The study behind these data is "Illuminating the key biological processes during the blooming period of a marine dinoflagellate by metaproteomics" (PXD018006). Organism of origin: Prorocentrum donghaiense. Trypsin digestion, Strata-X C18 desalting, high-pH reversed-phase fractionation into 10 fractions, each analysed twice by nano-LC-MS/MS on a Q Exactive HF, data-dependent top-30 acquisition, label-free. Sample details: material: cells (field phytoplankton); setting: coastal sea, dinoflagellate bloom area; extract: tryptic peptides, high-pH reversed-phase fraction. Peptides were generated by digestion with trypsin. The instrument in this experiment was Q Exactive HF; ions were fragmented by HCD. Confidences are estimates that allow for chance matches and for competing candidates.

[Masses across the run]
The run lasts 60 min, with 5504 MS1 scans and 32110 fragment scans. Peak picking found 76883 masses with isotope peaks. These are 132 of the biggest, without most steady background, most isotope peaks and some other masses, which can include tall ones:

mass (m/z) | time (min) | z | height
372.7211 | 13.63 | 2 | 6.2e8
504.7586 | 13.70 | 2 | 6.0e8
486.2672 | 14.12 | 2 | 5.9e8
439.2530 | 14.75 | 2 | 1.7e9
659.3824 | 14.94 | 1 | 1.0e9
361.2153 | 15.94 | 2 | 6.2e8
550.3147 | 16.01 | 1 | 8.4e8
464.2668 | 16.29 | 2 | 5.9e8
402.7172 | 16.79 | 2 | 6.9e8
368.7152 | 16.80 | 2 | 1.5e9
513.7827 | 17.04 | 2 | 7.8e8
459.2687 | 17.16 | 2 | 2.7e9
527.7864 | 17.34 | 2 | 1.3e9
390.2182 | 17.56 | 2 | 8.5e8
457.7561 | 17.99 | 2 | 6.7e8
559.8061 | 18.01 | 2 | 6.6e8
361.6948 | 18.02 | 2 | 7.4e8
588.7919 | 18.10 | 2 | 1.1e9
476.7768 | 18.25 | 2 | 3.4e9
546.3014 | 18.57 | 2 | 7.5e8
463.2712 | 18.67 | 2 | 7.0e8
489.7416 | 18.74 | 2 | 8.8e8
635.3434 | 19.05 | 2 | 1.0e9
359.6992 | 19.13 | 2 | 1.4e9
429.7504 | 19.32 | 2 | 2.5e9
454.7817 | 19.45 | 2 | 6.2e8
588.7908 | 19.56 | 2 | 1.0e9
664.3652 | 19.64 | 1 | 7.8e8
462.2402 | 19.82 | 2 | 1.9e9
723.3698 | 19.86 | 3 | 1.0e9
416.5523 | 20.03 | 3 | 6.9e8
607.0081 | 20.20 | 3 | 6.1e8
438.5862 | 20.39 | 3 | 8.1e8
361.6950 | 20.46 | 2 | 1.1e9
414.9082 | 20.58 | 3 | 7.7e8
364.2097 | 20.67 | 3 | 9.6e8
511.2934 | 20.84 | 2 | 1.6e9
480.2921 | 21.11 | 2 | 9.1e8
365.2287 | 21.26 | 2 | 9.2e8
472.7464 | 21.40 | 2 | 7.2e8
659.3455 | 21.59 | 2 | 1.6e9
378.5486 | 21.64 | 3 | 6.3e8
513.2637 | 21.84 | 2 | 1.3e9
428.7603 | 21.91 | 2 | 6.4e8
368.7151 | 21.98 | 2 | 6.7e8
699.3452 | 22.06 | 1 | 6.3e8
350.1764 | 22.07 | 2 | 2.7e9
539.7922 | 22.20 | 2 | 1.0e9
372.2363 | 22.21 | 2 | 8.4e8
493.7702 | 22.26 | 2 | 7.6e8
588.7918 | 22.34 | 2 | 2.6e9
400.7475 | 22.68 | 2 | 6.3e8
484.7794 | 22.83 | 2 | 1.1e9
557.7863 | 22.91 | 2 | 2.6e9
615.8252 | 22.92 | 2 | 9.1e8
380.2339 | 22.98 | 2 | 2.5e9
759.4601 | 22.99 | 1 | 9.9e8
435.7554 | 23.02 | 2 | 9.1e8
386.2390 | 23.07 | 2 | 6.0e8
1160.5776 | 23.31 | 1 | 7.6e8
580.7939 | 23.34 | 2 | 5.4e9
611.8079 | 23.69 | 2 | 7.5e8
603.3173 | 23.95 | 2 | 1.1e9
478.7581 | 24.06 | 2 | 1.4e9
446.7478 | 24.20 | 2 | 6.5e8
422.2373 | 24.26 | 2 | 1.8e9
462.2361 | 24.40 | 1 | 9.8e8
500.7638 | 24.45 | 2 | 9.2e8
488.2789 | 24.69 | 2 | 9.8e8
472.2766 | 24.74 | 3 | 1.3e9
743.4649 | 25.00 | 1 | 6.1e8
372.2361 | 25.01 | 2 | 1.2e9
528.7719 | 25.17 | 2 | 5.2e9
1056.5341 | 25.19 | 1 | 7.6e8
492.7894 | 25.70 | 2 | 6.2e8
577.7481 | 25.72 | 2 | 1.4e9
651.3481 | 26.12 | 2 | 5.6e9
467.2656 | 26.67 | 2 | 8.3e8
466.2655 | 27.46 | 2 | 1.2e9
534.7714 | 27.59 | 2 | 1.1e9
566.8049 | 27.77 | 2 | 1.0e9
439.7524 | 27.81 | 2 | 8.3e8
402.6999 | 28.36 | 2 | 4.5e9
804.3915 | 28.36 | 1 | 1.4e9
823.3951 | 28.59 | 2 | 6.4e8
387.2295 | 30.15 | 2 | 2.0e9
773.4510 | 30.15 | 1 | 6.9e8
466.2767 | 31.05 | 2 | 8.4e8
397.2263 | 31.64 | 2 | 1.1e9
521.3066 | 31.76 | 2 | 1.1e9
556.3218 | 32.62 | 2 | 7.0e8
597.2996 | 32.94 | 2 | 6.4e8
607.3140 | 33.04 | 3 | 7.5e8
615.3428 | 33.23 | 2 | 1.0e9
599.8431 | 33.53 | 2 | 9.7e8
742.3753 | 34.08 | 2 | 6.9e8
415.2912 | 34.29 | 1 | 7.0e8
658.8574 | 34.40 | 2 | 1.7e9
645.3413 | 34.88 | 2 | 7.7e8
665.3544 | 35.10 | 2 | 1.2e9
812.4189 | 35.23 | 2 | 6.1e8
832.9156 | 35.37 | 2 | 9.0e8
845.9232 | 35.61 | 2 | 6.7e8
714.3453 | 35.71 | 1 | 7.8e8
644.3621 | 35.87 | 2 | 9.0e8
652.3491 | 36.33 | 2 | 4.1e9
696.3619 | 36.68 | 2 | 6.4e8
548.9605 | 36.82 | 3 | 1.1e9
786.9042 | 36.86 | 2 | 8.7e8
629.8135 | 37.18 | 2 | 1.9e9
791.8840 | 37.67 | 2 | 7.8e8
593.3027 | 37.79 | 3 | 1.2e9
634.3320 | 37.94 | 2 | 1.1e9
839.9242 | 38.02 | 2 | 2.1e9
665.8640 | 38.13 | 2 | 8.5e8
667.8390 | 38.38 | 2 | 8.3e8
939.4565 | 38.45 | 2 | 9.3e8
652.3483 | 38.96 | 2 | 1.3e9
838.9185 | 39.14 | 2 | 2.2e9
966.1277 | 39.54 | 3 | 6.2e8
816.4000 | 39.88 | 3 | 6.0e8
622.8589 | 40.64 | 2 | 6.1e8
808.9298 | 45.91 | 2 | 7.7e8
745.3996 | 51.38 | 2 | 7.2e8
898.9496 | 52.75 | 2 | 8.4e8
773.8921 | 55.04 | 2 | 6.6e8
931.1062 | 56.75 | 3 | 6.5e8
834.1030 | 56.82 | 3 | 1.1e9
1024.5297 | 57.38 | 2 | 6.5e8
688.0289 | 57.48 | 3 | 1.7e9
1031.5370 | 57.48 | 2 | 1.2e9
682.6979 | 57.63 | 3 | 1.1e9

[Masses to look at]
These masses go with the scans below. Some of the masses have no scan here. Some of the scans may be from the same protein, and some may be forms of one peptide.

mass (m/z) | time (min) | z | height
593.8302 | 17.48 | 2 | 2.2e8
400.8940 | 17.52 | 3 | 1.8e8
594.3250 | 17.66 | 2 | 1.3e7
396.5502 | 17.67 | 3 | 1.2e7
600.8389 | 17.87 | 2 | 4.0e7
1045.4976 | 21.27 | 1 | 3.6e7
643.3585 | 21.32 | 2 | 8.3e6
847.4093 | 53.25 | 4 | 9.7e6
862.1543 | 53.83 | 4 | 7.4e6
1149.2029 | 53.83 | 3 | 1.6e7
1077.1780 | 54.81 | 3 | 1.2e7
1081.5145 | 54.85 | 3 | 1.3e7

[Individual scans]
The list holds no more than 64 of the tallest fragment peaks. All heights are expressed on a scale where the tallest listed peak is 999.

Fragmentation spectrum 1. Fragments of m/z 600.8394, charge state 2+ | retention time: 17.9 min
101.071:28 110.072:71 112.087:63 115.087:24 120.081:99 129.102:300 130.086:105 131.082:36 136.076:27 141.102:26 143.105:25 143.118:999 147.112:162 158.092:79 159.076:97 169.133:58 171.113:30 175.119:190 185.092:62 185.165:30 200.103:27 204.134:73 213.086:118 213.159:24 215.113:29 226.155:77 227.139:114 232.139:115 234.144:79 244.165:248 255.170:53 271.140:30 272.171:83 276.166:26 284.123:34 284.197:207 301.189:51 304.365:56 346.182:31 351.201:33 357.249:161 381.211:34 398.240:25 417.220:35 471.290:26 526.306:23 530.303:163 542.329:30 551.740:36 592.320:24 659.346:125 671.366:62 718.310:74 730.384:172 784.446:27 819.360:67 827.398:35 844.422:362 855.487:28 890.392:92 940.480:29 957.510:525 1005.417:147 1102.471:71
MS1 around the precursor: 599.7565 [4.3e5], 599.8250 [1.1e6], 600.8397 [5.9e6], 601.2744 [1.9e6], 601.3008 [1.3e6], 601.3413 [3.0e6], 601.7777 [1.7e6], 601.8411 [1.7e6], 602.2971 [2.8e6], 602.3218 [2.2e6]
Proposed peptide: TK(me)LNAELANGR
Confidence: 50%
Other possibilities: TK(me)LNAEIANGR 35%
The sequence fits with Ile and with Leu.
Identified fragments (top candidate):
  957.510 y9
  844.422 y8
  244.165 b2
  175.119 y1
  730.384 y7
  530.303 y5
  357.249 b3
  659.346 y6
  232.139 y2
  227.139 b2-NH3
  158.092 y1-NH3
  226.155 b2-H2O
  112.087 imm. R-NH3
  671.366 b6
  417.220 y4
  827.398 y8-NH3
  346.182 y3
  542.329 b5
  940.480 y9-NH3
  215.113 y2-NH3
  855.487 b8
  784.446 b7
  471.290 b4
  592.320 prec-NH3^2

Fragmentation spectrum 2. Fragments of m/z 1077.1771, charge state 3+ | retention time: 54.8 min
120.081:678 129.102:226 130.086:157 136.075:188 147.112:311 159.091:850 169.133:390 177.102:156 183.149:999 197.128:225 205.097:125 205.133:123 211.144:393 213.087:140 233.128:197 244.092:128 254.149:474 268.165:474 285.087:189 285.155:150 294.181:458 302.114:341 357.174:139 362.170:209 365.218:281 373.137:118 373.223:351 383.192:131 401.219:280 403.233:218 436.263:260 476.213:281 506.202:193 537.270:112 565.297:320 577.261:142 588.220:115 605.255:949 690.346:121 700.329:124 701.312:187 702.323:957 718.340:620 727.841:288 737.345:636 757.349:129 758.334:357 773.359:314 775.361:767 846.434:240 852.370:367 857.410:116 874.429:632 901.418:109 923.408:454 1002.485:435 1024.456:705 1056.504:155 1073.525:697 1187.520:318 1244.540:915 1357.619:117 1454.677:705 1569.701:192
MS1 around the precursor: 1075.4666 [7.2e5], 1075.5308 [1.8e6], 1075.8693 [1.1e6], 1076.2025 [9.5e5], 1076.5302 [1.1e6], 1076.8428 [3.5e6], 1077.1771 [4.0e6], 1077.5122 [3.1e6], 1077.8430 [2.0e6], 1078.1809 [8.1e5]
Proposed peptide: AFENELGVQAPLGFWDPIGYTADGDEAAFK at M+1
Confidence: 85%
Identified fragments:
  1244.540 y12
  159.091 imm. W
  1454.677 y14
  1024.456 y10
  120.081 imm. F
  737.345 y7
  268.165 int(PLG)
  294.181 y2
  923.408 y9
  852.370 y8
  565.297 y5
  1187.520 y11
  147.112 y1
  727.841 y14^2
  365.218 y3
  129.102 y1-H2O
  506.202 int(GFWD)
  1569.701 y15
  136.075 imm. Y
  130.086 y1-NH3
  285.155 int(GVQ)
  357.174 int(NEL)
  383.192 int(DPIG)
  244.092 int(ADG)
  373.137 int(ENE)
  1357.619 y13

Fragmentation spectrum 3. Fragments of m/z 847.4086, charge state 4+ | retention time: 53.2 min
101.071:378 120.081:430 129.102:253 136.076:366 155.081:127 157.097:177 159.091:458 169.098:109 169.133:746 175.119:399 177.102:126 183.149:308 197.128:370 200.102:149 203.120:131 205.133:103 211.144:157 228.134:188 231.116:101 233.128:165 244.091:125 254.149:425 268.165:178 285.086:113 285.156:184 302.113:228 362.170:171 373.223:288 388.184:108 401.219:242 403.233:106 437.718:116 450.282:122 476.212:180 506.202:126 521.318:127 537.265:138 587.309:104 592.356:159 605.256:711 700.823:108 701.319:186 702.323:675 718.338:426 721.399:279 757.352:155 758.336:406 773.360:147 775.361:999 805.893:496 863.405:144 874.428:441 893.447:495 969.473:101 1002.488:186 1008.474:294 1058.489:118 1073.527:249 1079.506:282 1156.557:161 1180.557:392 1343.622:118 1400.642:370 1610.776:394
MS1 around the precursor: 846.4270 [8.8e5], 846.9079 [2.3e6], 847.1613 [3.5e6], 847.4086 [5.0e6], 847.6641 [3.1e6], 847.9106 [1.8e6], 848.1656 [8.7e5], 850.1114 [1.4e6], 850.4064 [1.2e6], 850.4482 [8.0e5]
Proposed peptide: AFENELGVQAPLGFWDPIGYTADGDEAAFKR at M+2
Confidence: 65%
Other possibilities: AFEN(deam)ELGVQAPLGFWDPIGYTADGDEAAFKR at M+1 25%; AFENELGVQ(deam)APLGFWDPIGYTADGDEAAFKR at M+1 5%
Deamidation and a 13C precursor both add about 1 Da.
Identified fragments (top candidate):
  805.893 y15^2
  893.447 y8
  159.091 imm. W
  120.081 imm. F
  175.119 y1
  1610.776 y15
  1180.557 y11
  101.071 imm. Q
  1400.642 y13
  136.076 imm. Y
  1008.474 y9
  1079.506 y10
  721.399 y6
  701.319 y13^2 isotope
  285.156 int(GVQ)
  268.165 int(PLG)
  1156.557 b11
  592.356 y5
  863.405 y16^2
  521.318 y4
  506.202 int(GFWD)
  244.091 int(ADG)
  450.282 y3
  1058.489 y19^2
  1343.622 y12
  700.823 y13^2

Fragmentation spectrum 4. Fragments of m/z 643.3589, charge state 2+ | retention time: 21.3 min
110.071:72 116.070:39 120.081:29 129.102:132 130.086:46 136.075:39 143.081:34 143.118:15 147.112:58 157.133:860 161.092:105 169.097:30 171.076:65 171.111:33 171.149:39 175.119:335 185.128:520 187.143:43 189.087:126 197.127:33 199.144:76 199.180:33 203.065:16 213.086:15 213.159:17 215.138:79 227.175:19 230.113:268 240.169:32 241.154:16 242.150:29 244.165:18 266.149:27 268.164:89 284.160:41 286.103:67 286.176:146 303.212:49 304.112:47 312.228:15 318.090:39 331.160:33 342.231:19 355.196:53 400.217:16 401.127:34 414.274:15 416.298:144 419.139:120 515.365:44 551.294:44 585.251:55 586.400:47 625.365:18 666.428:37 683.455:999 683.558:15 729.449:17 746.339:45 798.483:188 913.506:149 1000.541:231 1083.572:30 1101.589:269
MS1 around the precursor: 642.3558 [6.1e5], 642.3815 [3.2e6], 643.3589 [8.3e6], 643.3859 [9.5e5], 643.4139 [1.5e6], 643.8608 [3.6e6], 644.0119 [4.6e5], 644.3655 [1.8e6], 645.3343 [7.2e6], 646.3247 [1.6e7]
Proposed peptide: ALTSDDPAVLKR
Confidence: 99%
Identified fragments:
  683.455 y6
  157.133 a2
  185.128 b2
  175.119 y1
  1101.589 y10
  1000.541 y9
  798.483 y7
  913.506 y8
  286.176 b3
  416.298 y3
  189.087 int(TS)
  419.139 int(TSDD)
  161.092 int(TS-CO)
  268.164 b3-H2O
  215.138 int(LT)
  286.103 int(TSD-H2O)
  171.076 int(TS-H2O)
  585.251 b6-H2O
  355.196 b4-H2O
  303.212 y2
  304.112 int(TSD)
  586.400 y5
  515.365 y4
  551.294 y10^2
  187.143 int(LT-CO)
  318.090 int(SDD)
  666.428 y6-NH3
  171.111 int(AV)
  197.127 int(LT-H2O)
  169.097 int(PA)
  1083.572 y10-H2O
  342.231 y6^2
  213.159 int(VL)
  203.065 int(SD)
  213.086 int(DP)
  143.118 int(AV-CO)

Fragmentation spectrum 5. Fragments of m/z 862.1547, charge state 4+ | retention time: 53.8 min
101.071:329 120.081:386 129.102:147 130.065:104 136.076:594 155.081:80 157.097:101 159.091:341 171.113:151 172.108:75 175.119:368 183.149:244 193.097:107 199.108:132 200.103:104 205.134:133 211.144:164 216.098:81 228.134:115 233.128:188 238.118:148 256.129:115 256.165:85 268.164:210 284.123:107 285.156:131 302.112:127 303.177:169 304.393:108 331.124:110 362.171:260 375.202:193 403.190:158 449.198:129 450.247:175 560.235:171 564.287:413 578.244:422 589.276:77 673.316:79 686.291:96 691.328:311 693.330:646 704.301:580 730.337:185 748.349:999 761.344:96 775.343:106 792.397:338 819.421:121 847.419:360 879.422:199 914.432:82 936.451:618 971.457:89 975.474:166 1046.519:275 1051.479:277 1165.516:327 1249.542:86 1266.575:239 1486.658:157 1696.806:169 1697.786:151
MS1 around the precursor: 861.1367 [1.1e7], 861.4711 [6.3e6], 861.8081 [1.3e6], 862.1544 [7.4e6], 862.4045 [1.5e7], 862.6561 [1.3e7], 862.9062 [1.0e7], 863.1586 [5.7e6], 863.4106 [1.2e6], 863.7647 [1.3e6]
Proposed peptide: AFE(me)SELGVQAPTGFWDPLGYTNDGSVENFQR
Confidence: 50%
Identified fragments:
  748.349 b7
  693.330 y5
  936.451 y8
  136.076 imm. Y
  704.301 int(PTGFWD)
  578.244 b5
  564.287 y4
  120.081 imm. F
  175.119 y1
  847.419 b8
  159.091 imm. W
  792.397 y6
  101.071 imm. Q
  1165.516 y10
  691.328 b6
  1051.479 y9
  1046.519 b10
  362.171 b3
  183.149 int(PL-CO)
  1266.575 y11
  268.164 int(PLG)
  879.422 y7
  730.337 b7-H2O
  450.247 y3
  560.235 b5-H2O
  303.177 y2
  1696.806 y15
  975.474 b9
  211.144 int(PL)
  1486.658 y13
  171.113 int(LG)
  238.118 int(PTG-H2O)
  129.102 int(GV-CO)
  199.108 int(PT)
  285.156 int(GVQ)
  449.198 b4
  302.112 int(WD)
  819.421 a8
  228.134 int(VQ)
  256.129 int(PTG)
  331.124 int(TND)
  200.103 int(QA)
  157.097 int(GV)
  1249.542 y11-NH3
  216.098 int(TN)
  673.316 b6-H2O
  589.276 int(PTGFW)
  172.108 int(QA-CO)

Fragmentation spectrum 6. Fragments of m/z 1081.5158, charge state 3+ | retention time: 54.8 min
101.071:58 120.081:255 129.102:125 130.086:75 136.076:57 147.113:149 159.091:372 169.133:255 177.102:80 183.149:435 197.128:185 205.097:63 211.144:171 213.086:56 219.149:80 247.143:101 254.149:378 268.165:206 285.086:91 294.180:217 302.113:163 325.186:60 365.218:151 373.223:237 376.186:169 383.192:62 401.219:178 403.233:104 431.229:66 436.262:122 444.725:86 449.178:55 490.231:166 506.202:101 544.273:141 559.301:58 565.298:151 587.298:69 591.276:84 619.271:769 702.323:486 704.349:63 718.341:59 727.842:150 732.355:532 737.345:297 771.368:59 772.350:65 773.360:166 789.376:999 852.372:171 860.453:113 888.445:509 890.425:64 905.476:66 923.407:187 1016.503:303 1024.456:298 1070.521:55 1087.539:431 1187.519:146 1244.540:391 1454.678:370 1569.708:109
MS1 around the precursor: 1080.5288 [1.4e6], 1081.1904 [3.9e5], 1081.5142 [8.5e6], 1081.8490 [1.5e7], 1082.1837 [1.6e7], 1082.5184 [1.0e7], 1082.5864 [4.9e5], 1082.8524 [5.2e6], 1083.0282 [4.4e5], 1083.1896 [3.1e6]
Proposed peptide: AFE(me)NELGVQAPLGFWDPIGYTADGDEAAFK
Confidence: 20%
Other possibilities: AFENE(me)LGVQAPLGFWDPIGYTADGDEAAFK 20%
Positional isomers that this scan does not fully resolve.
Identified fragments (top candidate):
  1244.540 y12
  159.091 imm. W
  1454.678 y14
  1024.456 y10
  737.345 y7
  120.081 imm. F
  294.180 y2
  268.165 int(PLG)
  923.407 y9
  852.372 y8
  565.298 y5
  365.218 y3
  727.842 y14^2
  147.113 y1
  1187.519 y11
  129.102 y1-H2O
  1569.708 y15
  506.202 int(GFWD)
  130.086 y1-NH3
  431.229 int(PIGY)
  383.192 int(DPIG)
  718.341 b6
  101.071 imm. Q
  136.076 imm. Y
  449.178 int(FWD)

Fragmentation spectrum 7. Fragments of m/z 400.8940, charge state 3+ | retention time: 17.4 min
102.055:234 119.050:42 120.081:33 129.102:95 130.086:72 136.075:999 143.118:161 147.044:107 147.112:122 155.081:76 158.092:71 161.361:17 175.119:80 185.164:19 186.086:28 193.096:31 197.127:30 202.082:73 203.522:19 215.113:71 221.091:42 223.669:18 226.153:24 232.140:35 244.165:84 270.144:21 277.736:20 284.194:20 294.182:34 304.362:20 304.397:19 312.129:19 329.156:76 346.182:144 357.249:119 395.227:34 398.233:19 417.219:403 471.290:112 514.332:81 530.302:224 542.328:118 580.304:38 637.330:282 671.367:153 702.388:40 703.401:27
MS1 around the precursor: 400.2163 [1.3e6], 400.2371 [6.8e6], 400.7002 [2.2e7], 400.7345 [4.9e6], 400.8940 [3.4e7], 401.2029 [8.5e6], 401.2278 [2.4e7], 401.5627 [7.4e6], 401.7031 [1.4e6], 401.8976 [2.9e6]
Proposed peptide: TK(me)LNAELANGR
Confidence: 50%
Other possibilities: TK(me)LNAEIANGR 35%
The sequence fits with Ile and with Leu.
Identified fragments (top candidate):
  417.219 y4
  102.055 imm. E
  530.302 y5
  671.367 b6
  346.182 y3
  357.249 b3
  542.328 b5
  471.290 b4
  244.165 b2
  514.332 a5
  175.119 y1
  329.156 y3-NH3
  215.113 y2-NH3
  158.092 y1-NH3
  232.140 y2
  226.153 b2-H2O

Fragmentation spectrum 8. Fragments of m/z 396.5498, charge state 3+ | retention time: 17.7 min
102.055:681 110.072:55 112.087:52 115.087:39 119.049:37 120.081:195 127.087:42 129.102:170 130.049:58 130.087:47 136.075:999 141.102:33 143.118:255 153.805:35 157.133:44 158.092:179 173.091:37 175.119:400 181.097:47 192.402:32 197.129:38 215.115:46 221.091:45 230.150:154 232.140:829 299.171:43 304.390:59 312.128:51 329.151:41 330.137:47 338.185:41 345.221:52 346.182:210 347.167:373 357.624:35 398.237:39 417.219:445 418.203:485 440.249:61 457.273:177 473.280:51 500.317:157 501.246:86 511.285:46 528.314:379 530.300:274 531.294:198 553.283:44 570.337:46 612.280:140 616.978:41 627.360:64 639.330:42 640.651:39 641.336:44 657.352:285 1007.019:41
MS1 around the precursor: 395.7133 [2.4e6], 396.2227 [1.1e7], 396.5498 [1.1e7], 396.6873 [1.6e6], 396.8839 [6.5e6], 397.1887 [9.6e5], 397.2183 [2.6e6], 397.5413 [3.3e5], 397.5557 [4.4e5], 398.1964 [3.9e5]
Proposed peptide: TKLNAELAN(deam)GR
Confidence: 55%
Other possibilities: TKLNAEIAN(deam)GR 40%
The sequence fits with Ile and with Leu.
Identified fragments (top candidate):
  232.140 y2
  102.055 imm. E
  418.203 y4
  175.119 y1
  528.314 b5
  347.167 y3
  657.352 b6
  531.294 y5
  158.092 y1-NH3
  457.273 b4
  500.317 a5
  230.150 b2
  440.249 b4-NH3
  112.087 imm. R-NH3
  330.137 y3-NH3
  511.285 b5-NH3
  215.115 y2-NH3
  299.171 int(LNA)

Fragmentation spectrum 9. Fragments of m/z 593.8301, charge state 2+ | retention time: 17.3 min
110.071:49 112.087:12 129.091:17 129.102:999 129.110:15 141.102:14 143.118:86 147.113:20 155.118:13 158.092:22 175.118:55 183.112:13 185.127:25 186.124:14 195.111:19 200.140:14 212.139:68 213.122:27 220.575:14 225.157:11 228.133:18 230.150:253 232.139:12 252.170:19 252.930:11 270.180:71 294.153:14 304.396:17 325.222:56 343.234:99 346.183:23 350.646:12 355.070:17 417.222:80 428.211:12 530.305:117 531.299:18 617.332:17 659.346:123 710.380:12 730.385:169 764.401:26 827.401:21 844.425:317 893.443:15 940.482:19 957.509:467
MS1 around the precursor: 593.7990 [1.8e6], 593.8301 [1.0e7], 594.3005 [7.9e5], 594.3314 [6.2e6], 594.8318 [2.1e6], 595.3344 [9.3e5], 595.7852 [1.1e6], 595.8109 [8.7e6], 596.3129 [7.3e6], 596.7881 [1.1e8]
Proposed peptide: TKLNAELANGR
Confidence: 60%
Other possibilities: TKLNAEIANGR 40%
The sequence fits with Ile and with Leu.
Identified fragments (top candidate):
  957.509 y9
  844.425 y8
  230.150 b2
  730.385 y7
  659.346 y6
  530.305 y5
  343.234 b3
  417.222 y4
  212.139 b2-H2O
  325.222 b3-H2O
  175.118 y1
  213.122 b2-NH3
  185.127 int(LA)
  346.183 y3
  158.092 y1-NH3
  827.401 y8-NH3
  940.482 y9-NH3
  228.133 int(LN)
  200.140 int(LN-CO)
  112.087 imm. R-NH3
  428.211 int(LNAE)
  232.139 y2

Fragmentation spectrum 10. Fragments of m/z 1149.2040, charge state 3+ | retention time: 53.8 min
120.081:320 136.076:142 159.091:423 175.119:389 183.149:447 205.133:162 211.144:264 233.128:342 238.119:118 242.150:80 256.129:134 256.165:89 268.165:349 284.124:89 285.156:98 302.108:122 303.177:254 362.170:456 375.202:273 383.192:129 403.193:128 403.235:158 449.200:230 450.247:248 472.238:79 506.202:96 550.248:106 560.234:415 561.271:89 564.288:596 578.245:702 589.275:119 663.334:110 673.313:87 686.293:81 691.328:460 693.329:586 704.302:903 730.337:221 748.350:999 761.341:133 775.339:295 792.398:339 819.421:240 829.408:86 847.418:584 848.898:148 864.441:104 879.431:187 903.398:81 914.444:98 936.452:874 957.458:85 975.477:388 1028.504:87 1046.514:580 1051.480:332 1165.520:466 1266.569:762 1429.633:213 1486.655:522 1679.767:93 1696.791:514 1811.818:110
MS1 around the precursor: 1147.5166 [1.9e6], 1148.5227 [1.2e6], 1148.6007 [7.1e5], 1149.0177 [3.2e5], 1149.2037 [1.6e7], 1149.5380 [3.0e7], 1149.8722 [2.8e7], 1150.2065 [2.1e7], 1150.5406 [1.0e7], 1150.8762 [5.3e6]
Proposed peptide: AFE(me)SELGVQAPTGFWDPLGYTNDGSVENFQR
Confidence: 60%
Identified fragments:
  748.350 b7
  704.302 int(PTGFWD)
  936.452 y8
  1266.569 y11
  578.245 b5
  564.288 y4
  693.329 y5
  847.418 b8
  1046.514 b10
  1486.655 y13
  1696.791 y15
  1165.520 y10
  691.328 b6
  362.170 b3
  183.149 int(PL-CO)
  159.091 imm. W
  560.234 b5-H2O
  175.119 y1
  975.477 b9
  268.165 int(PLG)
  792.398 y6
  1051.480 y9
  120.081 imm. F
  211.144 int(PL)
  303.177 y2
  450.247 y3
  819.421 a8
  449.200 b4
  730.337 b7-H2O
  1429.633 y12
  879.431 y7
  848.898 y15^2
  136.076 imm. Y
  256.129 int(PTG)
  383.192 int(DPLG)
  589.275 int(PTGFW)
  238.119 int(PTG-H2O)
  663.334 a6
  1811.818 y16
  550.248 a5
  285.156 int(GVQ)
  506.202 int(GFWD)
  1679.767 y15-NH3
  673.313 b6-H2O
  1028.504 b10-H2O
  829.408 b8-H2O
  957.458 b9-H2O

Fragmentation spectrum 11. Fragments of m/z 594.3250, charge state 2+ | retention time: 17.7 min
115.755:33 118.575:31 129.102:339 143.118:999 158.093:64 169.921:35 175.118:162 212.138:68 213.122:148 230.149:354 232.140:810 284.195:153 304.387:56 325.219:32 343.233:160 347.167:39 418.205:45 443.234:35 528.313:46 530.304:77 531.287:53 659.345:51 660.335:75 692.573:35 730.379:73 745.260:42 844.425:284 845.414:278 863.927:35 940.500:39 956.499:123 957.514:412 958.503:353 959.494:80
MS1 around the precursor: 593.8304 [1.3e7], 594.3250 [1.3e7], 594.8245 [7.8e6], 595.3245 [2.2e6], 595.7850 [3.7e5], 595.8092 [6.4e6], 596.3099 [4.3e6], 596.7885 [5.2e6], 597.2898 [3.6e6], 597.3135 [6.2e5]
Proposed peptide: TKLNAELAN(deam)GR
Confidence: 55%
Other possibilities: TKLNAEIAN(deam)GR 40%
The sequence fits with Ile and with Leu.
Identified fragments (top candidate):
  232.140 y2
  230.149 b2
  958.503 y9
  845.414 y8
  175.118 y1
  343.233 b3
  213.122 b2-NH3
  956.499 b9
  660.335 y6
  212.138 b2-H2O
  158.093 y1-NH3
  531.287 y5
  528.313 b5
  418.205 y4
  347.167 y3
  325.219 b3-H2O

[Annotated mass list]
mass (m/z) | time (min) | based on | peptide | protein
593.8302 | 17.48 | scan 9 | TKLNAELANGR (I or L uncertain) | Uncharacterized protein (A0ABN9RH50)
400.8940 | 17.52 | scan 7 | TK(me)LNAELANGR (I or L uncertain) | Uncharacterized protein (A0ABN9RH50)
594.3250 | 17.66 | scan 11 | TKLNAELAN(deam)GR (I or L uncertain) | Uncharacterized protein (A0ABN9RH50)
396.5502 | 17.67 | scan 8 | TKLNAELAN(deam)GR (I or L uncertain) | Uncharacterized protein (A0ABN9RH50)
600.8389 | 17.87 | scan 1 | TK(me)LNAELANGR (I or L uncertain) | Uncharacterized protein (A0ABN9RH50)
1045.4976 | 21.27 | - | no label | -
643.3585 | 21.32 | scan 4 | ALTSDDPAVLKR | Uncharacterized protein (A0ABN9RH50)
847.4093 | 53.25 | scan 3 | AFENELGVQAPLGFWDPIGYTADGDEAAFKR at M+2 (uncertain) | Uncharacterized protein (A0ABN9RH50)
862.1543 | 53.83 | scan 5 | AFE(me)SELGVQAPTGFWDPLGYTNDGSVENFQR (uncertain) | Uncharacterized protein (A0ABN9RH50), if the peptide is right
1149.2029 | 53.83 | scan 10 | AFE(me)SELGVQAPTGFWDPLGYTNDGSVENFQR (uncertain) | Uncharacterized protein (A0ABN9RH50), if the peptide is right
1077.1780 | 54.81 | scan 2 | AFENELGVQAPLGFWDPIGYTADGDEAAFK at M+1 | Uncharacterized protein (A0ABN9RH50)
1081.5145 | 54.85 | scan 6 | AFE(me)NELGVQAPLGFWDPIGYTADGDEAAFK (only a guess) | Uncharacterized protein (A0ABN9RH50), if the peptide is right

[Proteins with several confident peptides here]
- Scans 1, 2, 3, 4, 7, 8, 9 and 11: 4 peptides of Uncharacterized protein (PCOR1329_LOCUS20002, A0ABN9RH50, Prorocentrum cordatum). These scans cover residues 216-227, 1639-1649 and 1855-1885 of its 2208 residues. Scans 5, 6 and 10 may belong here too.